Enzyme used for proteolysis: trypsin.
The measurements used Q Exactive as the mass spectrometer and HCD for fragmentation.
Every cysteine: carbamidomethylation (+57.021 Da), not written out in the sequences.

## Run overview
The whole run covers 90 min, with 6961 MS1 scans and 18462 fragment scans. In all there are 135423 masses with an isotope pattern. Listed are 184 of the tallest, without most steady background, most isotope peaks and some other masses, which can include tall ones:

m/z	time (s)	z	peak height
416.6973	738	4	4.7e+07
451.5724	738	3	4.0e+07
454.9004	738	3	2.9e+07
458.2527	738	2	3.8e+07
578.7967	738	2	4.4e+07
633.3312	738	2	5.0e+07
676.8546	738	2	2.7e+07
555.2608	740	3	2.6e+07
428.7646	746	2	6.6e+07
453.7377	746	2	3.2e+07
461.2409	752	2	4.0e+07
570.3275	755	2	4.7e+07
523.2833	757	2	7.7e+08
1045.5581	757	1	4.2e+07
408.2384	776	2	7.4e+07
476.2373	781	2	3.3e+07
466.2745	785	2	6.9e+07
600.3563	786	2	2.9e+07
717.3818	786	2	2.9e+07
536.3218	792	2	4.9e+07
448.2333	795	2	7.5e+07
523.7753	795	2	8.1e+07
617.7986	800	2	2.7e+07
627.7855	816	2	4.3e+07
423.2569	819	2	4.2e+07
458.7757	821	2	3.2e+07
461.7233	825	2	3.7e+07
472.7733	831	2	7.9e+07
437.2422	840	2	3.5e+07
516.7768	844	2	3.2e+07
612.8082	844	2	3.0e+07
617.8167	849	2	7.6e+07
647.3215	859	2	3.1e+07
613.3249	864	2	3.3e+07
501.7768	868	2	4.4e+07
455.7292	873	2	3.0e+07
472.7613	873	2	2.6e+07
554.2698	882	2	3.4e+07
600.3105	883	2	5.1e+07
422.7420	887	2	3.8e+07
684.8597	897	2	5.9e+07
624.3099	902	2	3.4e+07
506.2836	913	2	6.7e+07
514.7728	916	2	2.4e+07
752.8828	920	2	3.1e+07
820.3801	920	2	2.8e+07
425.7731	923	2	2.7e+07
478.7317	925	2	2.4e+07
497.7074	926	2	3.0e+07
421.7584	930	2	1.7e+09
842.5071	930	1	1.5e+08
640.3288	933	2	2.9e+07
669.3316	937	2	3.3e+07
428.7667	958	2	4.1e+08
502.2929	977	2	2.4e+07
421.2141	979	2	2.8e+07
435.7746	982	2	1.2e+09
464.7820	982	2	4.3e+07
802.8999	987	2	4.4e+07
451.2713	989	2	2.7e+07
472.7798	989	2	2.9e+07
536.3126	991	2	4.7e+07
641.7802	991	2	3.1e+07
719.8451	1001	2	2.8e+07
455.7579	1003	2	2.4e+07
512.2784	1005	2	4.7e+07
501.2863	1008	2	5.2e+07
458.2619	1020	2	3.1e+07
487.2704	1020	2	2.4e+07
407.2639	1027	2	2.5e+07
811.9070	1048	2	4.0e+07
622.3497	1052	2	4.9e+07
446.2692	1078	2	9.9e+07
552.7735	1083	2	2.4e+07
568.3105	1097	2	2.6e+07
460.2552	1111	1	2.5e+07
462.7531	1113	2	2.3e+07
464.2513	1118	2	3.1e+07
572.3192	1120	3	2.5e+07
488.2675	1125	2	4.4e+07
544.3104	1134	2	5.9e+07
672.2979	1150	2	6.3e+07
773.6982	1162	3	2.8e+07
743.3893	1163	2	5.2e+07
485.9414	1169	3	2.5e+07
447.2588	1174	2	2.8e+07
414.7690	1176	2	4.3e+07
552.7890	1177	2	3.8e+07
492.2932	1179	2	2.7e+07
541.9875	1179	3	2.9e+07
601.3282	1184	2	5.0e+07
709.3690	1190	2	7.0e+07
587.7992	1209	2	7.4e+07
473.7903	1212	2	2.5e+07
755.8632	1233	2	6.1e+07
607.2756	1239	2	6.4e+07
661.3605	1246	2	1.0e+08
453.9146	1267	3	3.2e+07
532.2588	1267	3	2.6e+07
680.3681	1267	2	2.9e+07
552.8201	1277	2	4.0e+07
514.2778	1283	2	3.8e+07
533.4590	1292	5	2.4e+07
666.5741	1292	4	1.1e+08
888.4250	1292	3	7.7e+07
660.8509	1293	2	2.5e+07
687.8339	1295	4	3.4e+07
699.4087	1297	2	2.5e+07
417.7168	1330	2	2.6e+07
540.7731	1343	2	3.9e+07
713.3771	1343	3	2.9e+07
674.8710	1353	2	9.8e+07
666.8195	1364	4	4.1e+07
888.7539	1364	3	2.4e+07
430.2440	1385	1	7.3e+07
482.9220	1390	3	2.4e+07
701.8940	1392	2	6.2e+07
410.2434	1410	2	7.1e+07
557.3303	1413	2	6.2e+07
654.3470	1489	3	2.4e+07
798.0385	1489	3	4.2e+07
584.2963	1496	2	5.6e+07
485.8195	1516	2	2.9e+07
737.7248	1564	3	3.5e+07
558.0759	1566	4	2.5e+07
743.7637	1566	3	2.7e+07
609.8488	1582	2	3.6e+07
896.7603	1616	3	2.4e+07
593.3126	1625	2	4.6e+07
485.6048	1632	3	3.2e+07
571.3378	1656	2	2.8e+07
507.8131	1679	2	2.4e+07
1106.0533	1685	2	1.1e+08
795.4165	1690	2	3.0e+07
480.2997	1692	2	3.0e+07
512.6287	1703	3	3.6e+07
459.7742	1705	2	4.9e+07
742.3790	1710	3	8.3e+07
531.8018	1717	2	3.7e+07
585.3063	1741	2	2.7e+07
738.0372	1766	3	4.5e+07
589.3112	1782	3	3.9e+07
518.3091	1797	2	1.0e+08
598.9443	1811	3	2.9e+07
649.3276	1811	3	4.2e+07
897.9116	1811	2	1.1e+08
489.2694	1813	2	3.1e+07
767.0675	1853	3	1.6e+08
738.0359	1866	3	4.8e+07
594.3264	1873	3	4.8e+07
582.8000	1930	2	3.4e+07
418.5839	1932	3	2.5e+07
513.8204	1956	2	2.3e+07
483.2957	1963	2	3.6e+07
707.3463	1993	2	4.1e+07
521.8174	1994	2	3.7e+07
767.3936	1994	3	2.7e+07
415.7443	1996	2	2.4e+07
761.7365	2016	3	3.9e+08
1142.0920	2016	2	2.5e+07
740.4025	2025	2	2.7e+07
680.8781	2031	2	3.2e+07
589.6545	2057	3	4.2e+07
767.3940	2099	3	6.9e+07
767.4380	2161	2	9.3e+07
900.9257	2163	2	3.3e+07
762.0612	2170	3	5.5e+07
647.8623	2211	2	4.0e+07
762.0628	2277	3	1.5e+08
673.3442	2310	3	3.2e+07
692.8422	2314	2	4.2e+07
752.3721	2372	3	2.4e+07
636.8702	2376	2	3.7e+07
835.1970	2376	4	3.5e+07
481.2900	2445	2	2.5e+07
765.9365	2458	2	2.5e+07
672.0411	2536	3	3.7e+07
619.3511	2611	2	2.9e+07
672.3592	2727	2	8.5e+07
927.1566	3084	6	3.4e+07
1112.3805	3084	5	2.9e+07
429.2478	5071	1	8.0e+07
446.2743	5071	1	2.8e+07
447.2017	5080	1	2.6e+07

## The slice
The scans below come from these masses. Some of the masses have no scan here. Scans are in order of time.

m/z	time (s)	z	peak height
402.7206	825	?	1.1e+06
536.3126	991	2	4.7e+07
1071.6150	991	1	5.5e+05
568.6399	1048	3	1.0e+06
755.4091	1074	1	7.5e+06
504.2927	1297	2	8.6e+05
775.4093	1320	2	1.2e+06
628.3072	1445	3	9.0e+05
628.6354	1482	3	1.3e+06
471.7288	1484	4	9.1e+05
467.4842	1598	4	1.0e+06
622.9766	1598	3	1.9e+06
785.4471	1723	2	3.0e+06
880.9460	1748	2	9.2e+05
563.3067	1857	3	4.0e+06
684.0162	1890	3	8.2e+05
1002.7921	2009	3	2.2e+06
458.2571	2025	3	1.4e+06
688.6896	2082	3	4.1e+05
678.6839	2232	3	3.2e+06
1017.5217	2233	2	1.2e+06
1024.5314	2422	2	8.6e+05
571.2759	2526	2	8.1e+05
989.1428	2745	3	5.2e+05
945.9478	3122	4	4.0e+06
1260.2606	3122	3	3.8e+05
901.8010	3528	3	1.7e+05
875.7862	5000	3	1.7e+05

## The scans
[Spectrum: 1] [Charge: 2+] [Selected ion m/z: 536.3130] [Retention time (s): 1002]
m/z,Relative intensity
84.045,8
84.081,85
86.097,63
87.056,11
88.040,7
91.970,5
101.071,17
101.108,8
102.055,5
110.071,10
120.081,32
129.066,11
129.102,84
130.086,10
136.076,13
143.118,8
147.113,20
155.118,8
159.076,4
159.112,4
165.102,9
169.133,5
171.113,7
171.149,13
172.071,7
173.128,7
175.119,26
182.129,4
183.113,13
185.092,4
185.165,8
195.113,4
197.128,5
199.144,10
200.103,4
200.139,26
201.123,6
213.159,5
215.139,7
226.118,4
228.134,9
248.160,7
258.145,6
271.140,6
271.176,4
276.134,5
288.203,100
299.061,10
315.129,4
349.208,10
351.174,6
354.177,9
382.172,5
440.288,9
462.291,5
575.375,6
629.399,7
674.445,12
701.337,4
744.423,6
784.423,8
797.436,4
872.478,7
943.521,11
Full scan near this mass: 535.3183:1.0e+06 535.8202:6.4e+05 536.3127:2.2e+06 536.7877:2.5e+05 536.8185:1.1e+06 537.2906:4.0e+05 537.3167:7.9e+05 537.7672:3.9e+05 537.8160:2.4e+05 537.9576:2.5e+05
Peptide: KAQDILDIR 99%
Peak assignments:
| m/z | ion |
|---|---|
| 84.045 | imm. Q-NH3 |
| 84.081 | imm. K-NH3 |
| 86.097 | imm. L/I |
| 88.040 | imm. D |
| 101.071 | imm. Q |
| 101.108 | a1 |
| 175.119 | y1 |
| 182.129 | b2-H2O |
| 183.113 | b2-NH3 |
| 200.139 | b2 |
| 271.176 | y2-NH3 |
| 288.203 | y2 |
| 315.129 | AQD internal |
| 629.399 | y5 |
| 744.423 | y6 |
| 784.423 | b7 |
| 872.478 | y7 |
| 943.521 | y8 |

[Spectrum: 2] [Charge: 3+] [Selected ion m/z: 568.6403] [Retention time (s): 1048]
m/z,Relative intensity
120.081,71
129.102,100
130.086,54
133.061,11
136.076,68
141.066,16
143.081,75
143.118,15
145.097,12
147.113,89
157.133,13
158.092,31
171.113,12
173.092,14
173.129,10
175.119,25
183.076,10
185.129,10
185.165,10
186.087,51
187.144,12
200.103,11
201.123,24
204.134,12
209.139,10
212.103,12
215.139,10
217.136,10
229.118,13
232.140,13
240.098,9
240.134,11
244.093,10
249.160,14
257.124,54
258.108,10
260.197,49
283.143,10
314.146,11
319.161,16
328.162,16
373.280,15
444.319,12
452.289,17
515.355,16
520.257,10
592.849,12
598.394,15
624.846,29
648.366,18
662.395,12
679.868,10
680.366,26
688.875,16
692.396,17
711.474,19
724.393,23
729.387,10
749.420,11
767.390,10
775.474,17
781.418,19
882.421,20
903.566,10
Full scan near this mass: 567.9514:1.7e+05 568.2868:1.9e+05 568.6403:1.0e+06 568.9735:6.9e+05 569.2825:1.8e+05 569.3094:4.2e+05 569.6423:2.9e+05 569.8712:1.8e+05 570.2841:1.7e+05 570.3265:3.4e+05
Peptide: AANAQDTEKLM(ox)AALIK 99%
Peak assignments:
| m/z | ion |
|---|---|
| 129.102 | y1-H2O |
| 130.086 | y1-NH3 |
| 143.081 | b2 |
| 147.113 | y1 |
| 157.133 | AL-CO internal |
| 158.092 | AN-CO internal |
| 185.129 | AL internal |
| 186.087 | AN internal |
| 187.144 | y3 2+ |
| 200.103 | AQ internal |
| 240.098 | b3-NH3 |
| 244.093 | QD internal |
| 257.124 | b3 |
| 260.197 | y2 |
| 314.146 | NAQ internal |
| 328.162 | b4 |
| 373.280 | y3 |
| 444.319 | y4 |
| 452.289 | y8 2+ |
| 515.355 | y5 |
| 592.849 | y11-CH4SO 2+ |
| 598.394 | y6-CH4SO |
| 624.846 | y11 2+ |
| 662.395 | y6 |
| 679.868 | y12-H2O 2+ |
| 680.366 | y12-NH3 2+ |
| 688.875 | y12 2+ |
| 692.396 | y13-CH4SO 2+ |
| 711.474 | y7-CH4SO |
| 724.393 | y13 2+ |
| 749.420 | y14-CH4SO 2+ |
| 775.474 | y7 |
| 781.418 | y14 2+ |
| 903.566 | y8 |

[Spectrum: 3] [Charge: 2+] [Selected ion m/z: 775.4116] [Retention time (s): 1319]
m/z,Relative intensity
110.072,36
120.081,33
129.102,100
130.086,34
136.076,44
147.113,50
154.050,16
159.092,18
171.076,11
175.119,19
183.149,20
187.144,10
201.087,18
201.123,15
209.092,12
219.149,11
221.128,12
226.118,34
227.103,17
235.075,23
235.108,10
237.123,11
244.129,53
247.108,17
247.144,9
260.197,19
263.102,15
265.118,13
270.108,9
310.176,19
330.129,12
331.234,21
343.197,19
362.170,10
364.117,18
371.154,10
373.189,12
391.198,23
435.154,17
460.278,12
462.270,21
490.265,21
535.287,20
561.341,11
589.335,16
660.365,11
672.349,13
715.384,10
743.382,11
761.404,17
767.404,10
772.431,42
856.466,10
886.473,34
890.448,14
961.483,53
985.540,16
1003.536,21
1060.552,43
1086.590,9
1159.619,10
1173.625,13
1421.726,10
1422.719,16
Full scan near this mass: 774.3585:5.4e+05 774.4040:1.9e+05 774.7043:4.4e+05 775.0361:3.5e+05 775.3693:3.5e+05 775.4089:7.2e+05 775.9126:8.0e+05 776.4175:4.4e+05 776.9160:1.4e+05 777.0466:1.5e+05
Peptide: KDFVVAETAEEALK 99%
Peak assignments:
| m/z | ion |
|---|---|
| 120.081 | imm. F |
| 129.102 | y1-H2O |
| 130.086 | y1-NH3 |
| 147.113 | y1 |
| 226.118 | b2-H2O |
| 227.103 | b2-NH3 |
| 244.129 | b2 |
| 260.197 | y2 |
| 330.129 | AEE internal |
| 331.234 | y3 |
| 362.170 | DFV internal |
| 373.189 | b3-H2O |
| 391.198 | b3 |
| 460.278 | y4 |
| 462.270 | a4 |
| 490.265 | b4 |
| 561.341 | a5 |
| 589.335 | b5 |
| 660.365 | b6 |
| 761.404 | y7 |
| 1060.552 | y10 |
| 1159.619 | y11 |
| 1421.726 | y13 |
| 1422.719 | y13 isotope |

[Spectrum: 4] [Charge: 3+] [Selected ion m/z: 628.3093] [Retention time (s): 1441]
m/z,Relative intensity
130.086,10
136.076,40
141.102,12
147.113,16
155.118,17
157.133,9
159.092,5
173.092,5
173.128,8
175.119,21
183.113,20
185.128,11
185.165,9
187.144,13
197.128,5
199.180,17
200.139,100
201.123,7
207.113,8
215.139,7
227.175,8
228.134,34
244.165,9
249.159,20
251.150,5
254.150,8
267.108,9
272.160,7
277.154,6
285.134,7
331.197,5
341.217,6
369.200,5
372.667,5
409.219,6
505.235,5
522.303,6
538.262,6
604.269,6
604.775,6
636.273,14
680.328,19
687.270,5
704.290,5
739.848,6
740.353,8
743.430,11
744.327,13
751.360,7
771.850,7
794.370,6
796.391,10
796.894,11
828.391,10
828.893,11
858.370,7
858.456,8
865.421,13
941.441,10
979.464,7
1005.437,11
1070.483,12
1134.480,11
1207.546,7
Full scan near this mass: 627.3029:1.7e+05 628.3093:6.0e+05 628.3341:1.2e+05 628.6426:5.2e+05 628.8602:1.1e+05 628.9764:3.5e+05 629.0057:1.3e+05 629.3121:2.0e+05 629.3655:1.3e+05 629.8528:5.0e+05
Peptide: NIIASLHEFNPMM(ox)GHR 50%; alternatively NIIASLHEFNPM(ox)MGHR 50%
Localization is not certain.
Peak assignments for the first candidate:
| m/z | ion |
|---|---|
| 175.119 | y1 |
| 200.139 | a2 |
| 228.134 | b2 |
| 254.150 | IAS-H2O internal |
| 272.160 | IAS internal |
| 341.217 | b3 |
| 369.200 | y3 |
| 372.667 | y6 2+ |
| 409.219 | ASLH internal |
| 636.273 | y10 2+ |
| 680.328 | y6-CH4SO |
| 739.848 | y13-CH4SO 2+ |
| 740.353 | y13-CH4SO 2+ isotope |
| 744.327 | y6 |
| 771.850 | y13 2+ |
| 794.370 | y7-CH4SO |
| 796.391 | y14-CH4SO 2+ |
| 796.894 | y14-CH4SO 2+ isotope |
| 828.391 | y14 2+ |
| 828.893 | y14 2+ isotope |
| 858.370 | y7 |
| 941.441 | y8-CH4SO |
| 1005.437 | y8 |
| 1070.483 | y9-CH4SO |
| 1134.480 | y9 |
| 1207.546 | y10-CH4SO |

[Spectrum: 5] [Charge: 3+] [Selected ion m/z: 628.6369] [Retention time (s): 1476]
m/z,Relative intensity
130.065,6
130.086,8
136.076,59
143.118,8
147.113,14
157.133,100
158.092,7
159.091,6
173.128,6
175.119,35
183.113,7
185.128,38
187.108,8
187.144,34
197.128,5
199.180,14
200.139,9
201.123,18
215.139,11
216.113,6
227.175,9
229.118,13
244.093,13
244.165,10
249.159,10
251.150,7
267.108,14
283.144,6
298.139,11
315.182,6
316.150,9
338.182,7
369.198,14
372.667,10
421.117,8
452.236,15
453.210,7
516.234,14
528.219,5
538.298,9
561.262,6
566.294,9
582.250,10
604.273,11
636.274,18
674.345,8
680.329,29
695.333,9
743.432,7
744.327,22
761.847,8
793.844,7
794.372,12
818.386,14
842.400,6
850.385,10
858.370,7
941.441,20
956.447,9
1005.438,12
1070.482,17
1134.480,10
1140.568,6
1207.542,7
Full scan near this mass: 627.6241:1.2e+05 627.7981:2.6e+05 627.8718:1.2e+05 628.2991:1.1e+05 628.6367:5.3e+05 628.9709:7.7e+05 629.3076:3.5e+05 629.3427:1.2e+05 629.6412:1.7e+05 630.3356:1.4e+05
Peptide: N(deam)IIASLHEFNPMM(ox)GHR 90%; alternatively N(deam)IIASLHEFNPM(ox)MGHR 5%
Localization is not certain.
Peak assignments for the first candidate:
| m/z | ion |
|---|---|
| 158.092 | y1-NH3 |
| 175.119 | y1 |
| 201.123 | a2 |
| 229.118 | b2 |
| 338.182 | SLH internal |
| 369.198 | y3 |
| 372.667 | y6 2+ |
| 452.236 | y4-CH4SO |
| 516.234 | y4 |
| 528.219 | HEFN internal |
| 604.273 | y10-CH4SO 2+ |
| 636.274 | y10 2+ |
| 680.329 | y6-CH4SO |
| 744.327 | y6 |
| 794.372 | y7-CH4SO |
| 858.370 | y7 |
| 941.441 | y8-CH4SO |
| 1005.438 | y8 |
| 1070.482 | y9-CH4SO |
| 1134.480 | y9 |
| 1140.568 | b10 |
| 1207.542 | y10-CH4SO |

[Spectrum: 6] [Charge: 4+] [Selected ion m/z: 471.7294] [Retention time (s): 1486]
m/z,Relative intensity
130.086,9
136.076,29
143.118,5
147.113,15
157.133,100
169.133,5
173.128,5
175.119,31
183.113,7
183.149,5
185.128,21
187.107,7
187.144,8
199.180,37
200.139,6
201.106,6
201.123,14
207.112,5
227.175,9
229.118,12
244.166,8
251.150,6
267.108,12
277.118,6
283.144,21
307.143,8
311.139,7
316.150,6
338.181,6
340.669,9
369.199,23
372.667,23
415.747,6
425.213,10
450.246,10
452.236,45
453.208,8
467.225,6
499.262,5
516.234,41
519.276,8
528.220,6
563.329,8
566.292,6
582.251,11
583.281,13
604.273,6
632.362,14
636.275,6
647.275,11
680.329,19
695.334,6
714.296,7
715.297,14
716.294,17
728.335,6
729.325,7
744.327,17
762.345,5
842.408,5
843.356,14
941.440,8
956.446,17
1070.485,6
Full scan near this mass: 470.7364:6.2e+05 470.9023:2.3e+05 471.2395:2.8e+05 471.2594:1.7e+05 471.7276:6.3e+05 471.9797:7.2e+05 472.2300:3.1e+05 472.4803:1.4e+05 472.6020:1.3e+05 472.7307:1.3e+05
Same neutral mass as scan 5, in a different charge state and at about the same time. Recurring here: scan 5's b2, y1, y3, y4, y6, y6 2+ and y10 2+.
Peptide: N(deam)IIASLHEFNPMM(ox)GHR 85%
Peak assignments:
| m/z | ion |
|---|---|
| 175.119 | y1 |
| 201.123 | a2 |
| 229.118 | b2 |
| 338.181 | SLH internal |
| 340.669 | y6-CH4SO 2+ |
| 369.199 | y3 |
| 372.667 | y6 2+ |
| 452.236 | y4-CH4SO |
| 467.225 | prec-H2O 4+ |
| 516.234 | y4 |
| 528.220 | HEFN internal |
| 583.281 | y5-CH4SO |
| 604.273 | y10-CH4SO 2+ |
| 636.275 | y10 2+ |
| 647.275 | y5 |
| 680.329 | y6-CH4SO |
| 744.327 | y6 |
| 941.440 | y8-CH4SO |
| 1070.485 | y9-CH4SO |

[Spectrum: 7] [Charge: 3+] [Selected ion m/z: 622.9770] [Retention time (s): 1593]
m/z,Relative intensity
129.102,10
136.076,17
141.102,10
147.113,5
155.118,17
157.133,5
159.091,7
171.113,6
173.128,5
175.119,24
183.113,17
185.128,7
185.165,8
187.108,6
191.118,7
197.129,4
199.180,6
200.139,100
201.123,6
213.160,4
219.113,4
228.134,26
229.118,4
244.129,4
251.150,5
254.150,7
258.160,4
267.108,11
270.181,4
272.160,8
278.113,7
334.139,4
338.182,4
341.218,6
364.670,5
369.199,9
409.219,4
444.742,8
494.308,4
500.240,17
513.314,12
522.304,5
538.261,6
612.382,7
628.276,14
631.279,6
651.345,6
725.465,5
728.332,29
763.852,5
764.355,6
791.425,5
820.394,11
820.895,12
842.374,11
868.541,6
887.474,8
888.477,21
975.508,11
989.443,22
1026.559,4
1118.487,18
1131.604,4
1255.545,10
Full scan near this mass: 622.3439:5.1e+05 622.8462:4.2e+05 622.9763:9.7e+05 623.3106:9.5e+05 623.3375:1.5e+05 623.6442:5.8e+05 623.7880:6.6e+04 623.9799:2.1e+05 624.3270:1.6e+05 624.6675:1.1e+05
Peptide: NIIASLHEFNPMMGHR 99%
Peak assignments:
| m/z | ion |
|---|---|
| 157.133 | IA-CO internal |
| 173.128 | SL-CO internal |
| 175.119 | y1 |
| 183.113 | SL-H2O internal |
| 185.128 | IA internal |
| 200.139 | a2 |
| 201.123 | SL internal |
| 228.134 | b2 |
| 251.150 | LH internal |
| 254.150 | IAS-H2O internal |
| 267.108 | HE internal |
| 272.160 | IAS internal |
| 338.182 | SLH internal |
| 341.218 | b3 |
| 364.670 | y6 2+ |
| 369.199 | y3 |
| 409.219 | ASLH internal |
| 500.240 | y4 |
| 628.276 | y10 2+ |
| 631.279 | y5 |
| 728.332 | y6 |
| 763.852 | y13 2+ |
| 764.355 | y13 2+ isotope |
| 820.394 | y14 2+ |
| 820.895 | y14 2+ isotope |
| 842.374 | y7 |
| 989.443 | y8 |
| 1118.487 | y9 |
| 1255.545 | y10 |
Probably co-isolated: FADADLVGAPIR (2+, m/z 622.84): b2 219.113, b3 334.139, y5 513.314, y6 612.382, y7 725.465, y10 1026.559

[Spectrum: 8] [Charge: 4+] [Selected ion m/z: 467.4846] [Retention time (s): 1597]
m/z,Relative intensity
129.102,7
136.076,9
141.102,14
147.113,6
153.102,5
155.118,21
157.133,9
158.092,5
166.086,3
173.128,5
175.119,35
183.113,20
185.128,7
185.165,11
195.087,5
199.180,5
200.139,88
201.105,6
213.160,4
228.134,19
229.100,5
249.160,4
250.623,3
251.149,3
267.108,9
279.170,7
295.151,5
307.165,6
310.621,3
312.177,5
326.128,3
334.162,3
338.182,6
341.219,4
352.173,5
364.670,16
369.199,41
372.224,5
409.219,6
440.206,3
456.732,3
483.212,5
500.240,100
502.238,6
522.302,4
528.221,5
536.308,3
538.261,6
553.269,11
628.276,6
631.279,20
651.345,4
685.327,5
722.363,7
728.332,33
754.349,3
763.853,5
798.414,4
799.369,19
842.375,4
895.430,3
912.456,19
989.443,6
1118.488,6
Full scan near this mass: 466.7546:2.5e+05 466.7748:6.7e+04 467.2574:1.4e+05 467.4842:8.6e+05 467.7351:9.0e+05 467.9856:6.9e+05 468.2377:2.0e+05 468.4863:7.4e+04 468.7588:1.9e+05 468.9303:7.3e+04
Same neutral mass as scan 7, in a different charge state and at about the same time. The peaks in common include that scan's y5, y6, y6 2+, y7, y8, y9, y10 2+ and y13 2+.
Peptide: NIIASLHEFNPMMGHR 99%
Peak assignments:
| m/z | ion |
|---|---|
| 157.133 | IA-CO internal |
| 158.092 | y1-NH3 |
| 175.119 | y1 |
| 185.128 | IA internal |
| 195.087 | GH internal |
| 200.139 | a2 |
| 201.105 | PM-CO internal |
| 228.134 | b2 |
| 229.100 | PM internal |
| 250.623 | y4 2+ |
| 251.149 | LH internal |
| 267.108 | HE internal |
| 295.151 | y2-NH3 |
| 312.177 | y2 |
| 326.128 | MGH internal |
| 338.182 | SLH internal |
| 341.219 | b3 |
| 352.173 | y3-NH3 |
| 364.670 | y6 2+ |
| 369.199 | y3 |
| 409.219 | ASLH internal |
| 483.212 | y4-NH3 |
| 500.240 | y4 |
| 528.221 | HEFN internal |
| 628.276 | y10 2+ |
| 631.279 | y5 |
| 728.332 | y6 |
| 763.853 | y13 2+ |
| 842.375 | y7 |
| 989.443 | y8 |
| 1118.488 | y9 |

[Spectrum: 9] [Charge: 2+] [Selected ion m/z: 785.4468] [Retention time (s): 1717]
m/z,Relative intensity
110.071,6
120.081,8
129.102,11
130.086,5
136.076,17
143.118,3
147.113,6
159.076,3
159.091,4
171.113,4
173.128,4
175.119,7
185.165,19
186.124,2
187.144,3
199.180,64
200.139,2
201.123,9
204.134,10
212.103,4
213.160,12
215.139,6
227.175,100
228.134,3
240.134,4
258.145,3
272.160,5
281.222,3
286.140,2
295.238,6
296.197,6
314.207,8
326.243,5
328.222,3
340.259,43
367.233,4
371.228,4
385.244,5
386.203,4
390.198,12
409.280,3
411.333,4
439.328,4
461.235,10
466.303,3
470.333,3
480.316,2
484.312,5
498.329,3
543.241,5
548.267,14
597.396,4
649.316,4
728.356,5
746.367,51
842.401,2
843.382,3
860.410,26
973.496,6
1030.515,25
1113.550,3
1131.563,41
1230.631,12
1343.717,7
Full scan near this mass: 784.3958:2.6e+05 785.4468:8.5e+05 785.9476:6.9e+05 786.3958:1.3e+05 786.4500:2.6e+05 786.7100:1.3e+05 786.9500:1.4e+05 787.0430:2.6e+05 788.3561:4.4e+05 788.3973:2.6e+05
Peptide: LILVTGINPTSAGEGK 99%
Peak assignments:
| m/z | ion |
|---|---|
| 129.102 | y1-H2O |
| 130.086 | y1-NH3 |
| 143.118 | GI-CO internal |
| 147.113 | y1 |
| 159.076 | TG internal |
| 171.113 | GI internal |
| 173.128 | VT-CO internal |
| 185.165 | LV-CO internal |
| 186.124 | y2-H2O |
| 199.180 | a2 |
| 200.139 | IN-CO internal |
| 201.123 | VT internal |
| 204.134 | y2 |
| 212.103 | NP internal |
| 213.160 | LV internal |
| 227.175 | b2 |
| 228.134 | IN internal |
| 240.134 | VTG-H2O internal |
| 258.145 | VTG internal |
| 272.160 | TGI internal |
| 286.140 | PTS internal |
| 296.197 | LVT-H2O internal |
| 314.207 | LVT internal |
| 326.243 | ILV internal |
| 340.259 | b3 |
| 371.228 | LVTG internal |
| 386.203 | TGIN internal |
| 390.198 | y4 |
| 411.333 | a4 |
| 439.328 | b4 |
| 461.235 | y5 |
| 543.241 | PTSAGE internal |
| 548.267 | y6 |
| 597.396 | b6 |
| 649.316 | y7 |
| 728.356 | y8-H2O |
| 746.367 | y8 |
| 842.401 | y9-H2O |
| 843.382 | y9-NH3 |
| 860.410 | y9 |
| 973.496 | y10 |
| 1030.515 | y11 |
| 1113.550 | y12-H2O |
| 1131.563 | y12 |
| 1230.631 | y13 |
| 1343.717 | y14 |

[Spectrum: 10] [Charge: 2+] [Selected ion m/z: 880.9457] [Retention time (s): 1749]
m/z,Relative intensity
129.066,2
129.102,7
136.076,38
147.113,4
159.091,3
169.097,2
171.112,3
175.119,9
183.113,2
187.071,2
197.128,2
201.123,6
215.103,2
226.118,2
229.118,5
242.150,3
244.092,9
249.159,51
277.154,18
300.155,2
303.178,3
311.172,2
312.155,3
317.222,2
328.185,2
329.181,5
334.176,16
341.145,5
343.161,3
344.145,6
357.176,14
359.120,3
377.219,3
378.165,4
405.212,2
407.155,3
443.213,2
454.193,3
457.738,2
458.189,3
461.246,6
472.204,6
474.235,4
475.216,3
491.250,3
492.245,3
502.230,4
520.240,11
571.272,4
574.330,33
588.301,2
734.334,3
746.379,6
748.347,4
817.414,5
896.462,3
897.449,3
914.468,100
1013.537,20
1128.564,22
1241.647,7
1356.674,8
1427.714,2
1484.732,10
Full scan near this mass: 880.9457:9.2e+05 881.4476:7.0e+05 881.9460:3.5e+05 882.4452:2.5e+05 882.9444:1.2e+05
Peptide: YIGADLDVPAGDIGTGAR 75%
Peak assignments:
| m/z | ion |
|---|---|
| 129.066 | GA internal |
| 136.076 | imm. Y |
| 169.097 | PA internal |
| 171.112 | IG internal |
| 175.119 | y1 |
| 187.071 | AD internal |
| 197.128 | VP internal |
| 201.123 | DL-CO internal |
| 215.103 | DV internal |
| 226.118 | PAG internal |
| 229.118 | DL internal |
| 242.150 | IGA internal |
| 244.092 | GAD internal |
| 249.159 | a2 |
| 277.154 | b2 |
| 300.155 | ADL internal |
| 303.178 | y3 |
| 312.155 | DVP internal |
| 328.185 | LDV internal |
| 329.181 | IGTG internal |
| 334.176 | b3 |
| 341.145 | PAGD internal |
| 343.161 | GDIG internal |
| 344.145 | DLD internal |
| 357.176 | IGAD internal |
| 377.219 | a4 |
| 405.212 | b4 |
| 443.213 | DLDV internal |
| 457.738 | y10 2+ |
| 461.246 | y5 |
| 492.245 | a5 |
| 502.230 | b5-H2O |
| 520.240 | b5 |
| 574.330 | y6 |
| 746.379 | y8 |
| 748.347 | b7 |
| 817.414 | y9 |
| 896.462 | y10-H2O |
| 897.449 | y10-NH3 |
| 914.468 | y10 |
| 1013.537 | y11 |
| 1128.564 | y12 |
| 1241.647 | y13 |
| 1356.674 | y14 |
| 1427.714 | y15 |
| 1484.732 | y16 |

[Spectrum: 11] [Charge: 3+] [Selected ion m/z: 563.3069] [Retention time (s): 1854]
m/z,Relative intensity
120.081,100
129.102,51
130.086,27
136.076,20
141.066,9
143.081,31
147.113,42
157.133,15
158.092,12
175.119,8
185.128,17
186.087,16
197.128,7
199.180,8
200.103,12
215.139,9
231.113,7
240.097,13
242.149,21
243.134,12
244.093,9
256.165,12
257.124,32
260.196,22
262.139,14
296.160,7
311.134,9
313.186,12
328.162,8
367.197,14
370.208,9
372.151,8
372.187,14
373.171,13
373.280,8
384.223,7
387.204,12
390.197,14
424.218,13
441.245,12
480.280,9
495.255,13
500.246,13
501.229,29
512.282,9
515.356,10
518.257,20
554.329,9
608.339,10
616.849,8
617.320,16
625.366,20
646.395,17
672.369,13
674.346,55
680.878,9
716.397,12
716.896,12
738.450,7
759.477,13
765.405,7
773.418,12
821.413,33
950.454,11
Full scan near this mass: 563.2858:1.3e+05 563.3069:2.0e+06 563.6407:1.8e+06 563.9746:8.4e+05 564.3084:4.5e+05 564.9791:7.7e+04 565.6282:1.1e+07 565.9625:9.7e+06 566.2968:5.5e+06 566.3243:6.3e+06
Against scan 2, this peptide measures about 16.00 Da lighter. Recurring here: that scan's b2, b3, b4, y1, y2, y3 and y5. Moved by the same mass, divided by the ion's charge: scan 2's y6 to 646.395, y7 to 759.477, y11 2+ to 616.849, y12 2+ to 680.878, y13 2+ to 716.397.
Peptide: AANAQDTEKLMAALIK 99%
Peak assignments:
| m/z | ion |
|---|---|
| 129.102 | y1-H2O |
| 130.086 | y1-NH3 |
| 143.081 | b2 |
| 147.113 | y1 |
| 240.097 | b3-NH3 |
| 256.165 | AAL internal |
| 257.124 | b3 |
| 260.196 | y2 |
| 311.134 | b4-NH3 |
| 328.162 | b4 |
| 373.280 | y3 |
| 387.204 | LMAA internal |
| 515.356 | y5 |
| 608.339 | y11-NH3 2+ |
| 616.849 | y11 2+ |
| 646.395 | y6 |
| 672.369 | y12-NH3 2+ |
| 680.878 | y12 2+ |
| 716.397 | y13 2+ |
| 716.896 | y13 2+ isotope |
| 759.477 | y7 |
| 773.418 | y14 2+ |
Probably co-isolated: LQQALALEFGVQQDK (3+, m/z 563.31): b2 242.149, y2 262.139, b3 370.208, y3 390.197, b4 441.245, y4 518.257, b5 554.329, b6 625.366, y6 674.346, b7 738.450, y7 821.413, y8 950.454

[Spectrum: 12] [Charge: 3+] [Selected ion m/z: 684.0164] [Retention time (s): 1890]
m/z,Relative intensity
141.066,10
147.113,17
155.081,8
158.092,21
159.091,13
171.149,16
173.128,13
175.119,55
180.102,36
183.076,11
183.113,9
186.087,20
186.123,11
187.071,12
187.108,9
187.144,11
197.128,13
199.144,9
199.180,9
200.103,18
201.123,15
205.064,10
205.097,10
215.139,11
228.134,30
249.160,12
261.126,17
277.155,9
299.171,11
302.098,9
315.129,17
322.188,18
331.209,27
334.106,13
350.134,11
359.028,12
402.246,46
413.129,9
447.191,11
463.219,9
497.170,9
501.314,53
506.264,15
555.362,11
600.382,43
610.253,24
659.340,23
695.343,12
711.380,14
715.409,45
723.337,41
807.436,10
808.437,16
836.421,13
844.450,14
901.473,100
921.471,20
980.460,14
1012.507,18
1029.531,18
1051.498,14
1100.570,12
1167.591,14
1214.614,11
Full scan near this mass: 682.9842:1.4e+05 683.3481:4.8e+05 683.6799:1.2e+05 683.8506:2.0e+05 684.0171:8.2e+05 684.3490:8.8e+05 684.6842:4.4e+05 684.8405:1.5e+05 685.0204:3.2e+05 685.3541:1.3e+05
Peptide: LM(ox)GEYLINAQGEDVVAGVR 99%
Peak assignments:
| m/z | ion |
|---|---|
| 158.092 | y1-NH3 |
| 171.149 | VV-CO internal |
| 175.119 | y1 |
| 186.087 | NA internal |
| 187.071 | GE internal |
| 197.128 | b2-CH4SO |
| 199.144 | VV internal |
| 200.103 | AQ internal |
| 205.064 | M(ox)G internal |
| 228.134 | IN internal |
| 249.160 | YL-CO internal |
| 261.126 | b2 |
| 277.155 | YL internal |
| 299.171 | INA internal |
| 302.098 | GED internal |
| 315.129 | QGE internal |
| 331.209 | y3 |
| 334.106 | M(ox)GE internal |
| 350.134 | GEY internal |
| 402.246 | y4 |
| 447.191 | b4 |
| 463.219 | GEYL internal |
| 497.170 | M(ox)GEY internal |
| 501.314 | y5 |
| 506.264 | y10-H2O 2+ |
| 600.382 | y6 |
| 610.253 | b5 |
| 659.340 | b6-CH4SO |
| 695.343 | a6 |
| 715.409 | y7 |
| 723.337 | b6 |
| 836.421 | b7 |
| 844.450 | y8 |
| 901.473 | y9 |
| 1012.507 | y10-NH3 |
| 1029.531 | y10 |
| 1100.570 | y11 |
| 1214.614 | y12 |

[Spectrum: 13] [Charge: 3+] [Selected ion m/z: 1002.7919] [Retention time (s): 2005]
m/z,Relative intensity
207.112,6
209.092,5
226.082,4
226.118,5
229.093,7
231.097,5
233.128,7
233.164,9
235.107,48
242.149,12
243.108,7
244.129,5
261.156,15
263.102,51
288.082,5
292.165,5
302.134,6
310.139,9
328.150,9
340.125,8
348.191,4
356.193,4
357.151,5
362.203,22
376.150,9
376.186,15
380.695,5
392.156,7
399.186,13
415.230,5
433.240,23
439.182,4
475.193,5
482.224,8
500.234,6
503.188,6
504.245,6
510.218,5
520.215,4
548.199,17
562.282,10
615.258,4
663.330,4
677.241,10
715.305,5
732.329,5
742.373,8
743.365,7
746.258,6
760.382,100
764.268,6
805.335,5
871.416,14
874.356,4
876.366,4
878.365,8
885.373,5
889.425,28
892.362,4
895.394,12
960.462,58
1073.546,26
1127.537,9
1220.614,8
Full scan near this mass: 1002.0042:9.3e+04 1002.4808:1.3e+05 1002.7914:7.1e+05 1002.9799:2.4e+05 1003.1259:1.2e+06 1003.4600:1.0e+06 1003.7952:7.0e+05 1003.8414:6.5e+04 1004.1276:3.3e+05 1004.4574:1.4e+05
Peptide: DFIQNNYKPYDGDESFLAEPTEATNK 99%
Peak assignments:
| m/z | ion |
|---|---|
| 229.093 | NN internal |
| 231.097 | TE internal |
| 235.107 | a2 |
| 242.149 | IQ internal |
| 243.108 | QN internal |
| 244.129 | y2-NH3 |
| 261.156 | y2 |
| 263.102 | b2 |
| 288.082 | DGD internal |
| 292.165 | YK internal |
| 302.134 | TEA internal |
| 310.139 | EPT-H2O internal |
| 328.150 | EPT internal |
| 348.191 | a3 |
| 356.193 | IQN internal |
| 357.151 | QNN internal |
| 362.203 | y3 |
| 376.150 | PYD internal |
| 376.186 | b3 |
| 380.695 | y7 2+ |
| 392.156 | NNY internal |
| 399.186 | AEPT internal |
| 415.230 | y4-H2O |
| 433.240 | y4 |
| 500.234 | PTEAT internal |
| 504.245 | b4 |
| 520.215 | QNNY internal |
| 548.199 | PYDGD internal |
| 562.282 | y5 |
| 663.330 | y6 |
| 677.241 | PYDGDE internal |
| 715.305 | b6-NH3 |
| 732.329 | b6 |
| 742.373 | y7-H2O |
| 760.382 | y7 |
| 871.416 | y8-H2O |
| 878.365 | b7-NH3 |
| 885.373 | b15-NH3 2+ |
| 889.425 | y8 |
| 895.394 | b7 |
| 960.462 | y9 |
| 1073.546 | y10 |
| 1220.614 | y11 |

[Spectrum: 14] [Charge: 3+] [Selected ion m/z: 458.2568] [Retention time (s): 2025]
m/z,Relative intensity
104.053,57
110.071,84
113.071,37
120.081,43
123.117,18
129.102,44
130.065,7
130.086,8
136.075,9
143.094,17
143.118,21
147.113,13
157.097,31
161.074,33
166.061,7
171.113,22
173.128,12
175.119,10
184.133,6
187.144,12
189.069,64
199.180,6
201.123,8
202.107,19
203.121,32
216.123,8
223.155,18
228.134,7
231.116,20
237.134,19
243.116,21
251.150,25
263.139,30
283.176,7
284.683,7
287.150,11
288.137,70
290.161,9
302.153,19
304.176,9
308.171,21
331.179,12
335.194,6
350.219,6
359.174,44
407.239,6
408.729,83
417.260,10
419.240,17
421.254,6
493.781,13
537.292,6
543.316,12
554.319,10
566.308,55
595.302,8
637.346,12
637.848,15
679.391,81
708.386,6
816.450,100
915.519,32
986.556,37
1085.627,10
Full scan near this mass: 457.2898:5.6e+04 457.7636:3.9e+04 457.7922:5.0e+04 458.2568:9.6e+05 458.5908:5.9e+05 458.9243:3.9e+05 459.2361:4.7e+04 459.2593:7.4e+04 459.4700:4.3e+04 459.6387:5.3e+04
Peptide: VGMVAVHLFRPF 99%
Peak assignments:
| m/z | ion |
|---|---|
| 104.053 | imm. M |
| 110.071 | imm. H |
| 120.081 | imm. F |
| 129.102 | a2 |
| 143.118 | VA-CO internal |
| 157.097 | b2 |
| 161.074 | GM-CO internal |
| 171.113 | VA internal |
| 189.069 | GM internal |
| 203.121 | MV-CO internal |
| 223.155 | HL-CO internal |
| 231.116 | MV internal |
| 237.134 | VH internal |
| 251.150 | HL internal |
| 263.139 | y2 |
| 288.137 | b3 |
| 302.153 | MVA internal |
| 304.176 | FR internal |
| 308.171 | AVH internal |
| 350.219 | VHL internal |
| 359.174 | GMVA internal |
| 407.239 | VAVH internal |
| 408.729 | y6 2+ |
| 417.260 | LFR internal |
| 419.240 | y3 |
| 421.254 | AVHL internal |
| 493.781 | y8 2+ |
| 543.316 | y9 2+ |
| 554.319 | HLFR internal |
| 566.308 | y4 |
| 637.346 | y11 2+ |
| 637.848 | y11 2+ isotope |
| 679.391 | y5 |
| 816.450 | y6 |
| 915.519 | y7 |
| 986.556 | y8 |
| 1085.627 | y9 |

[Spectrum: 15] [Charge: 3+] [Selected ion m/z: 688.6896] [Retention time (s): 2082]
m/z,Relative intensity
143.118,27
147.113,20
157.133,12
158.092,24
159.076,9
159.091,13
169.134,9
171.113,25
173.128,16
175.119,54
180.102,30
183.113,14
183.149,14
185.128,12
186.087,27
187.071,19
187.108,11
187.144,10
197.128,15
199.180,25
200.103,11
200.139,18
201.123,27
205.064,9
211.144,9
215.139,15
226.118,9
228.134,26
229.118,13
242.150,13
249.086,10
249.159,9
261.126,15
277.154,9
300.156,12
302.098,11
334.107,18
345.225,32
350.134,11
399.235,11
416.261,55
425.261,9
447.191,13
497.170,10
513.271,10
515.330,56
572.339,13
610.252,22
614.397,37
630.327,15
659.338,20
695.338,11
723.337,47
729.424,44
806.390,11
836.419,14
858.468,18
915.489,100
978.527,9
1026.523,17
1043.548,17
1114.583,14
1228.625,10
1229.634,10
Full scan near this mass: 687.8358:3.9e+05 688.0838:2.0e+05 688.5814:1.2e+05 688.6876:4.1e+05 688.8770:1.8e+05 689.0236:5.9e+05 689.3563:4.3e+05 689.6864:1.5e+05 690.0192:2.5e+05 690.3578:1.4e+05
Peptide: not identified

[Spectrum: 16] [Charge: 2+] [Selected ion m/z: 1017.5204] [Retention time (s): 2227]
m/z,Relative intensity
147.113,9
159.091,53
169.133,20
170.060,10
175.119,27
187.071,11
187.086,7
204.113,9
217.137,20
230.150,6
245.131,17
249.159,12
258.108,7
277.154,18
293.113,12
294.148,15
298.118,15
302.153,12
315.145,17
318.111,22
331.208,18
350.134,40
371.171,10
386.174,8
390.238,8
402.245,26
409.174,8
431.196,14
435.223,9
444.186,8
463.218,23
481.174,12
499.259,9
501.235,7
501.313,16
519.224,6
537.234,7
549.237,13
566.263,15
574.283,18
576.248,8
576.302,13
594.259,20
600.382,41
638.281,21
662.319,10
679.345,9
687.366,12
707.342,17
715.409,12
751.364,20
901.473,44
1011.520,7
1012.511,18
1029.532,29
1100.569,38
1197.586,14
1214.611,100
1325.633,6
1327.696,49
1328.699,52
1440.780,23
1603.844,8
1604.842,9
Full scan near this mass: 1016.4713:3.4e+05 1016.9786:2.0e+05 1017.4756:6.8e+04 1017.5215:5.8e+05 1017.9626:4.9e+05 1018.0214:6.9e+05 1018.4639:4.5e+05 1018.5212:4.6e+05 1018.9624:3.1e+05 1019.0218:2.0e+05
Compared with scan 12, this peptide measures about 16.00 Da lighter. Recurring here: scan 12's y4, y5, y6, y7, y9, y10, y11 and y12. Moved by the same mass: scan 12's b2 to 245.131, b4 to 431.196, b5 to 594.259, b6 to 707.342.
Peptide: LMGEYLINAQGEDVVAGVR 99%
Peak assignments:
| m/z | ion |
|---|---|
| 175.119 | y1 |
| 187.071 | GE internal |
| 217.137 | a2 |
| 245.131 | b2 |
| 249.159 | YL-CO internal |
| 277.154 | YL internal |
| 293.113 | EY internal |
| 302.153 | b3 |
| 318.111 | MGE internal |
| 331.208 | y3 |
| 350.134 | GEY internal |
| 390.238 | YLI internal |
| 402.245 | y4 |
| 431.196 | b4 |
| 463.218 | GEYL internal |
| 481.174 | MGEY internal |
| 501.313 | y5 |
| 566.263 | a5 |
| 576.248 | b5-H2O |
| 594.259 | b5 |
| 600.382 | y6 |
| 679.345 | a6 |
| 707.342 | b6 |
| 715.409 | y7 |
| 901.473 | y9 |
| 1011.520 | y10-H2O |
| 1012.511 | y10-NH3 |
| 1029.532 | y10 |
| 1100.569 | y11 |
| 1197.586 | y12-NH3 |
| 1214.611 | y12 |
| 1327.696 | y13 |
| 1328.699 | y13 isotope |
| 1440.780 | y14 |
| 1603.844 | y15 |
| 1604.842 | y15 isotope |

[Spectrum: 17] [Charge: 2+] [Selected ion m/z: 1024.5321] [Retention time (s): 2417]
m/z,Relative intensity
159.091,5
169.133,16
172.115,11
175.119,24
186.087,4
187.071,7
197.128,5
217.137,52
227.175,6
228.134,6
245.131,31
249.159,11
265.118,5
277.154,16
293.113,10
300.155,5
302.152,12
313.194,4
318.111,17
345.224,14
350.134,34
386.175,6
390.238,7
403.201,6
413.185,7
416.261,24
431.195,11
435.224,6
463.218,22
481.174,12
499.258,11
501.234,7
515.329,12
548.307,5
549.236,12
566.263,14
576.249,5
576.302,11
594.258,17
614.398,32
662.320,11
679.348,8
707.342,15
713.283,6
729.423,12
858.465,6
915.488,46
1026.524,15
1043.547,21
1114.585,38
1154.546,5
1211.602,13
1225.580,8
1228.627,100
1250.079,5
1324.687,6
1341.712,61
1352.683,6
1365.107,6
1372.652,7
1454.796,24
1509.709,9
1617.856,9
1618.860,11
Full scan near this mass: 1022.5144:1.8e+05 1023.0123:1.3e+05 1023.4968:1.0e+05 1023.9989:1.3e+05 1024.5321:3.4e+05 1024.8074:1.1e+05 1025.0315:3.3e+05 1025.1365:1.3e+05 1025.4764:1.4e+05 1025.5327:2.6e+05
Peptide: LMGEYLINAQGEDVVAGVR(me) 30%
Peak assignments:
| m/z | ion |
|---|---|
| 186.087 | NA internal |
| 187.071 | GE internal |
| 217.137 | a2 |
| 227.175 | LI internal |
| 228.134 | IN internal |
| 245.131 | b2 |
| 249.159 | YL-CO internal |
| 265.118 | EY-CO internal |
| 277.154 | YL internal |
| 293.113 | EY internal |
| 302.152 | b3 |
| 318.111 | MGE internal |
| 345.224 | y3 |
| 350.134 | GEY internal |
| 390.238 | YLI internal |
| 403.201 | a4 |
| 413.185 | b4-H2O |
| 416.261 | y4 |
| 431.195 | b4 |
| 463.218 | GEYL internal |
| 481.174 | MGEY internal |
| 515.329 | y5 |
| 566.263 | a5 |
| 576.249 | b5-H2O |
| 594.258 | b5 |
| 614.398 | y6 |
| 679.348 | a6 |
| 707.342 | b6 |
| 729.423 | y7 |
| 858.465 | y8 |
| 915.488 | y9 |
| 1026.524 | y10-NH3 |
| 1043.547 | y10 |
| 1114.585 | y11 |
| 1211.602 | y12-NH3 |
| 1228.627 | y12 |
| 1324.687 | y13-NH3 |
| 1341.712 | y13 |
| 1454.796 | y14 |
| 1617.856 | y15 |
| 1618.860 | y15 isotope |

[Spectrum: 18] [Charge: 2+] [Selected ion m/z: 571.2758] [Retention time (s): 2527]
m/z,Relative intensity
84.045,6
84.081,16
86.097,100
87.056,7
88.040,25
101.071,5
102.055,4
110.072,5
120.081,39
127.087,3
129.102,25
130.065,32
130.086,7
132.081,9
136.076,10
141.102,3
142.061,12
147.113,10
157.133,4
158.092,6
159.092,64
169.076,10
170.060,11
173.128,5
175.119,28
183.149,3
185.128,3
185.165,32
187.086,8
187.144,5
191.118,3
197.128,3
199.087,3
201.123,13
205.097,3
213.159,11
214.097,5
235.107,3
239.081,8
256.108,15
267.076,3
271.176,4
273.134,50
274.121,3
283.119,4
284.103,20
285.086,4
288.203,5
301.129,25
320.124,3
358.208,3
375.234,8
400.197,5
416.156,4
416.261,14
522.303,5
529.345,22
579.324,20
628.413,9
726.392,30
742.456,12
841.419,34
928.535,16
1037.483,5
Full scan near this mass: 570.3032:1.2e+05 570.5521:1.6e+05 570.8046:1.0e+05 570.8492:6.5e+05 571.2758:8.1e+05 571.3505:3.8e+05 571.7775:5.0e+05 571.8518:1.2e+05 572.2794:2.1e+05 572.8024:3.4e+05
Peptide: NWDFGFSLR 99%
Peak assignments:
| m/z | ion |
|---|---|
| 86.097 | imm. L/I |
| 87.056 | a1 |
| 88.040 | imm. D |
| 120.081 | imm. F |
| 158.092 | y1-NH3 |
| 159.092 | imm. W |
| 173.128 | SL-CO internal |
| 175.119 | y1 |
| 201.123 | SL internal |
| 205.097 | FG internal |
| 235.107 | FS internal |
| 271.176 | y2-NH3 |
| 273.134 | a2 |
| 283.119 | b2-H2O |
| 284.103 | b2-NH3 |
| 288.203 | y2 |
| 301.129 | b2 |
| 320.124 | DFG internal |
| 358.208 | y3-NH3 |
| 375.234 | y3 |
| 416.156 | b3 |
| 522.303 | y4 |
| 579.324 | y5 |
| 726.392 | y6 |
| 841.419 | y7 |
Probably co-isolated: IVWNVLGALR (2+, m/z 570.85): b2 213.159, y4 416.261, y5 529.345, y6 628.413, y7 742.456, y8 928.535

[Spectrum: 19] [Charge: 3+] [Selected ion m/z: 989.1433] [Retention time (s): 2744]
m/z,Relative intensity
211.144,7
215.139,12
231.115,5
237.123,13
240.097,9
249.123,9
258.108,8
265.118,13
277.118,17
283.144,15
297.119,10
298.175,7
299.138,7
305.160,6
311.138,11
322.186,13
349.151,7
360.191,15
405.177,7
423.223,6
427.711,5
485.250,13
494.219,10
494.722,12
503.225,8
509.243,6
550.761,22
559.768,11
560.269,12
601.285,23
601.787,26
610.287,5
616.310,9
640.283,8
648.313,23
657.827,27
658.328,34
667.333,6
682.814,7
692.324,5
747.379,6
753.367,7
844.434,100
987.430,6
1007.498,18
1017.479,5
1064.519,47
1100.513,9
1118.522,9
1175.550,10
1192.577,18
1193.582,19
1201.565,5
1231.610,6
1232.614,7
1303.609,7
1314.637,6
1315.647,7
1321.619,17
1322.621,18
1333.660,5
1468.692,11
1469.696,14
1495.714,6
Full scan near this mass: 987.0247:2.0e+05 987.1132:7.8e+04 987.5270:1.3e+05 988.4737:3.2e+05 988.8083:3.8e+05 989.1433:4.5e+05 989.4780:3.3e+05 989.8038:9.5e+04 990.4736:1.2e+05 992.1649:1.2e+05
Peptide: LPGSNFHTYTITYFEQGYPVYYFR selected as M+2 99%
Peak assignments:
| m/z | ion |
|---|---|
| 211.144 | b2 |
| 215.139 | TI internal |
| 237.123 | TY-CO internal |
| 240.097 | EQ-H2O internal |
| 249.123 | FE-CO internal |
| 258.108 | EQ internal |
| 265.118 | TY internal |
| 277.118 | FE internal |
| 283.144 | YF-CO internal |
| 305.160 | y2-NH3 |
| 311.138 | YF internal |
| 322.186 | y2 |
| 349.151 | SNF internal |
| 360.191 | YPV internal |
| 405.177 | FEQ internal |
| 427.711 | b8 2+ |
| 485.250 | y3 |
| 503.225 | HTYT internal |
| 509.243 | b9 2+ |
| 550.761 | b10-H2O 2+ |
| 559.768 | b10 2+ |
| 560.269 | b10 2+ isotope |
| 616.310 | b6 |
| 640.283 | PGSNFH internal |
| 648.313 | y4 |
| 657.827 | b12-H2O 2+ |
| 658.328 | b12-H2O 2+ isotope |
| 747.379 | y5 |
| 753.367 | b7 |
| 844.434 | y6 |
| 1007.498 | y7 |
| 1017.479 | b9 |
| 1064.519 | y8 |
| 1100.513 | b10-H2O |
| 1118.522 | b10 |
| 1175.550 | y9-NH3 |
| 1192.577 | y9 |
| 1193.582 | y9 isotope |
| 1231.610 | b11 |
| 1232.614 | b11 isotope |
| 1303.609 | y10-H2O |
| 1314.637 | b12-H2O |
| 1315.647 | b12-H2O isotope |
| 1321.619 | y10 |
| 1322.621 | y10 isotope |
| 1468.692 | y11 |
| 1469.696 | y11 isotope |
| 1495.714 | b13 |

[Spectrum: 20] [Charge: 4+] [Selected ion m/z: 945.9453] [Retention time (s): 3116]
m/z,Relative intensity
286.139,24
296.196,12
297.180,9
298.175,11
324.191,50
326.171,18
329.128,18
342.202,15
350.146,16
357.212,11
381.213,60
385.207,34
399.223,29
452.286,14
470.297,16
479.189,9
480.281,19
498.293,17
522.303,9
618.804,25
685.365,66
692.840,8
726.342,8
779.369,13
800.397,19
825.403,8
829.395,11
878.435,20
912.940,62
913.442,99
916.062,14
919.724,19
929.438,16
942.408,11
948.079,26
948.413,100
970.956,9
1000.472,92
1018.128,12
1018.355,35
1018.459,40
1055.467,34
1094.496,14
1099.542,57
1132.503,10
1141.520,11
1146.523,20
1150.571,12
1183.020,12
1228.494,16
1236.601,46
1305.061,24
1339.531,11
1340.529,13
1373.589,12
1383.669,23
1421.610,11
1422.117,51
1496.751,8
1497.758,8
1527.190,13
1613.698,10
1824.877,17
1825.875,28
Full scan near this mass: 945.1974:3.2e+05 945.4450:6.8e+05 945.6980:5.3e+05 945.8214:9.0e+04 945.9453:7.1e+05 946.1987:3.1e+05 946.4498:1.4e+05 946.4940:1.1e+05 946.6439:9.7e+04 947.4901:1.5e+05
Peptide: EIVGVVEPLPHDETYCDPACLFHVAEDYSFIR selected as M+3 90%
Peak assignments:
| m/z | ion |
|---|---|
| 324.191 | b3-H2O |
| 326.171 | VEP internal |
| 329.128 | PAC internal |
| 342.202 | b3 |
| 350.146 | PHD internal |
| 381.213 | b4-H2O |
| 385.207 | GVVE internal |
| 399.223 | b4 |
| 470.297 | a5 |
| 479.189 | PHDE internal |
| 480.281 | b5-H2O |
| 498.293 | b5 |
| 522.303 | y4 |
| 618.804 | y10 2+ |
| 685.365 | y5 |
| 726.342 | PACLFH internal |
| 800.397 | y6 |
| 912.940 | y15 2+ |
| 913.442 | y15 2+ isotope |
| 929.438 | y7 |
| 948.079 | y23 3+ |
| 948.413 | y23 3+ isotope |
| 1000.472 | y8 |
| 1018.128 | y25 3+ |
| 1018.459 | y25 3+ isotope |
| 1099.542 | y9 |
| 1132.503 | b20-H2O 2+ |
| 1141.520 | b20 2+ |
| 1236.601 | y10 |
| 1383.669 | y11 |
| 1421.610 | y23 2+ |
| 1422.117 | y23 2+ isotope |
| 1496.751 | y12 |
| 1497.758 | b14-H2O |
| 1824.877 | y15 |
| 1825.875 | y15 isotope |

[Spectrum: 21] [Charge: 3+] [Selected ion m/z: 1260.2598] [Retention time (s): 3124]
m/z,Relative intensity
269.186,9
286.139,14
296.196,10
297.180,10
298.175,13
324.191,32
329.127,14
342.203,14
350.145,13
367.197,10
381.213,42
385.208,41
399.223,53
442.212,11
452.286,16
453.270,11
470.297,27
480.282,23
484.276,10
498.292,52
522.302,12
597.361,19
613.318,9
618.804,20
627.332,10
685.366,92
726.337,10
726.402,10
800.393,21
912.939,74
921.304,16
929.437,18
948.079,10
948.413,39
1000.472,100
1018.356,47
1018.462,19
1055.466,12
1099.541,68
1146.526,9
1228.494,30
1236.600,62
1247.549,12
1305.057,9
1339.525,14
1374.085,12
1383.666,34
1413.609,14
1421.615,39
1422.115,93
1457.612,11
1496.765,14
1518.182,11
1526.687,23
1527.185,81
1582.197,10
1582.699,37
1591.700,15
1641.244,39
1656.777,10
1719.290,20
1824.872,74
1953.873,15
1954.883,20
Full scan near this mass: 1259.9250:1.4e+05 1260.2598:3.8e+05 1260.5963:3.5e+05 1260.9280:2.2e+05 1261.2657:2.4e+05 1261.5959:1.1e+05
Peptide: EIVGVVEPLPHDETYCDPACLFHVAEDYSFIR selected as M+1 99%
Peak assignments:
| m/z | ion |
|---|---|
| 324.191 | b3-H2O |
| 329.127 | PAC internal |
| 342.203 | b3 |
| 350.145 | PHD internal |
| 381.213 | b4-H2O |
| 385.208 | GVVE internal |
| 399.223 | b4 |
| 442.212 | PACL internal |
| 470.297 | a5 |
| 480.282 | b5-H2O |
| 498.292 | b5 |
| 522.302 | y4 |
| 597.361 | b6 |
| 618.804 | y10 2+ |
| 685.366 | y5 |
| 726.337 | PACLFH internal |
| 726.402 | b7 |
| 800.393 | y6 |
| 912.939 | y15 2+ |
| 929.437 | y7 |
| 1000.472 | y8 |
| 1099.541 | y9 |
| 1236.600 | y10 |
| 1383.666 | y11 |
| 1421.615 | y23 2+ |
| 1422.115 | y23 2+ isotope |
| 1496.765 | y12 |
| 1518.182 | y25-NH3 2+ |
| 1526.687 | y25 2+ |
| 1527.185 | y25 2+ isotope |
| 1582.197 | y26-H2O 2+ |
| 1582.699 | y26-NH3 2+ |
| 1656.777 | y13 |
| 1824.872 | y15 |
| 1953.873 | b17 |
| 1954.883 | b17 isotope |

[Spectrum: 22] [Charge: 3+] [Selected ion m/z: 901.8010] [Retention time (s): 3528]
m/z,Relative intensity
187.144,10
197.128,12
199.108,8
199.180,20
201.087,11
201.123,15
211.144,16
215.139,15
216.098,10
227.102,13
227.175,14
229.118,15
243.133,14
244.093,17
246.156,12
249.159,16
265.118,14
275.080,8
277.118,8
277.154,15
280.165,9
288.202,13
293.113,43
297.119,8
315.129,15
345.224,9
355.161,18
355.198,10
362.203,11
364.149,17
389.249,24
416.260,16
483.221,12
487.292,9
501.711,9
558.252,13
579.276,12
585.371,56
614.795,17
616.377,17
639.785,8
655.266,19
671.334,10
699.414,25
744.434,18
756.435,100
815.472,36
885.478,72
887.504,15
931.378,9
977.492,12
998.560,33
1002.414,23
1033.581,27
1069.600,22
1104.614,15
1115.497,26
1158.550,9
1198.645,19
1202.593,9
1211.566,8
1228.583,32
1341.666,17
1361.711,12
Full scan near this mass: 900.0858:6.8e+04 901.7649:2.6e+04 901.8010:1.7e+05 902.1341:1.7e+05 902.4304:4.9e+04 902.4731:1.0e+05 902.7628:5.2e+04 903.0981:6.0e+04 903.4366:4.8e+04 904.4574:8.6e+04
Peptide: ILPEQQGDFEALYEALEGNPVTIR selected as M+1 99%
Peak assignments:
| m/z | ion |
|---|---|
| 199.180 | a2 |
| 227.175 | b2 |
| 288.202 | y2 |
| 355.161 | PEQ internal |
| 364.149 | YEA internal |
| 389.249 | y3 |
| 483.221 | PEQQ internal |
| 585.371 | y5 |
| 655.266 | PEQQGD internal |
| 699.414 | y6 |
| 756.435 | y7 |
| 885.478 | y8 |
| 998.560 | y9 |
| 1069.600 | y10 |
| 1198.645 | y11 |
| 1211.566 | b11-NH3 |
| 1228.583 | b11 |
| 1341.666 | b12 |
| 1361.711 | y12 |

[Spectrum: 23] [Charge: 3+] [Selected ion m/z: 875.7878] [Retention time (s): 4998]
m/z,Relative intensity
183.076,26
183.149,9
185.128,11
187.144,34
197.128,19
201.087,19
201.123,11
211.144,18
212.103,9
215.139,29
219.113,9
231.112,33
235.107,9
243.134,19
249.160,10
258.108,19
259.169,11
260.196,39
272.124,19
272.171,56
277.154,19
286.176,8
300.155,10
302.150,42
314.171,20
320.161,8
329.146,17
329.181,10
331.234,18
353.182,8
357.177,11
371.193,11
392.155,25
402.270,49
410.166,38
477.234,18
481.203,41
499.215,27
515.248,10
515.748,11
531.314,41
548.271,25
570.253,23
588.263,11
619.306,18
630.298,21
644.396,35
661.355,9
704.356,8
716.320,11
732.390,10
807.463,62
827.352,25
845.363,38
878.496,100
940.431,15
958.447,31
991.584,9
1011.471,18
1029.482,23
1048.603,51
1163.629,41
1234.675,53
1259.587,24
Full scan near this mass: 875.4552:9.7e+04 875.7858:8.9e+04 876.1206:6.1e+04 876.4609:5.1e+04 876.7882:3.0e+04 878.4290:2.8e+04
Peptide: EAGSTAAQEIAFTIADGIAYIEAALK selected as M+1 99%
Peak assignments:
| m/z | ion |
|---|---|
| 183.076 | b2-H2O |
| 185.128 | IA internal |
| 187.144 | TI-CO internal |
| 197.128 | TI-H2O internal |
| 201.087 | b2 |
| 215.139 | TI internal |
| 219.113 | AF internal |
| 235.107 | AY internal |
| 243.134 | EI internal |
| 249.160 | YI-CO internal |
| 258.108 | b3 |
| 260.196 | y2 |
| 272.124 | EAA internal |
| 277.154 | YI internal |
| 286.176 | TIA internal |
| 300.155 | IAD internal |
| 302.150 | AFT-H2O internal |
| 314.171 | EIA internal |
| 320.161 | AFT internal |
| 329.146 | AQE internal |
| 331.234 | y3 |
| 353.182 | QEI-H2O internal |
| 357.177 | IADG internal |
| 371.193 | QEI internal |
| 402.270 | y4 |
| 477.234 | AYIE internal |
| 499.215 | b6-H2O |
| 531.314 | y5 |
| 570.253 | b7-H2O |
| 588.263 | b7 |
| 644.396 | y6 |
| 716.320 | b8 |
| 807.463 | y7 |
| 827.352 | b9-H2O |
| 845.363 | b9 |
| 878.496 | y8 |
| 940.431 | b10-H2O |
| 958.447 | b10 |
| 991.584 | y9 |
| 1011.471 | b11-H2O |
| 1029.482 | b11 |
| 1048.603 | y10 |
| 1163.629 | y11 |
| 1234.675 | y12 |
| 1259.587 | b13-H2O |

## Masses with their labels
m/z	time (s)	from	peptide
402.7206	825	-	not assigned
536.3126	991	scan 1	KAQDILDIR
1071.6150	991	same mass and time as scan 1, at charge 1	KAQDILDIR
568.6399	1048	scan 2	AANAQDTEKLM(ox)AALIK
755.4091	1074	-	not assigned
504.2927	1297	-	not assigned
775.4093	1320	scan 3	KDFVVAETAEEALK
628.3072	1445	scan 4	NIIASLHEFNPMM(ox)GHR (site uncertain)
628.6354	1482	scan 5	N(deam)IIASLHEFNPMM(ox)GHR (site uncertain)
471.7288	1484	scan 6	N(deam)IIASLHEFNPMM(ox)GHR
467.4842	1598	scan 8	NIIASLHEFNPMMGHR
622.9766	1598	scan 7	NIIASLHEFNPMMGHR
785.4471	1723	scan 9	LILVTGINPTSAGEGK
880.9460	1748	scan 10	YIGADLDVPAGDIGTGAR (uncertain)
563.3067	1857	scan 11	AANAQDTEKLMAALIK
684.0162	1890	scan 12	LM(ox)GEYLINAQGEDVVAGVR
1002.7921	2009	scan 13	DFIQNNYKPYDGDESFLAEPTEATNK
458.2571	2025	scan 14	VGMVAVHLFRPF
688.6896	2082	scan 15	not assigned
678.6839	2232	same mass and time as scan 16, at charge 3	LMGEYLINAQGEDVVAGVR
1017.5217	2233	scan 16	LMGEYLINAQGEDVVAGVR
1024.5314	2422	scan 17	LMGEYLINAQGEDVVAGVR(me) (only a guess)
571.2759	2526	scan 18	NWDFGFSLR
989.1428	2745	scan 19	LPGSNFHTYTITYFEQGYPVYYFR selected as M+2
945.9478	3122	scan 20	EIVGVVEPLPHDETYCDPACLFHVAEDYSFIR selected as M+3
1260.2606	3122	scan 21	EIVGVVEPLPHDETYCDPACLFHVAEDYSFIR selected as M+1
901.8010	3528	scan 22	ILPEQQGDFEALYEALEGNPVTIR selected as M+1
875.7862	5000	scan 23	EAGSTAAQEIAFTIADGIAYIEAALK selected as M+1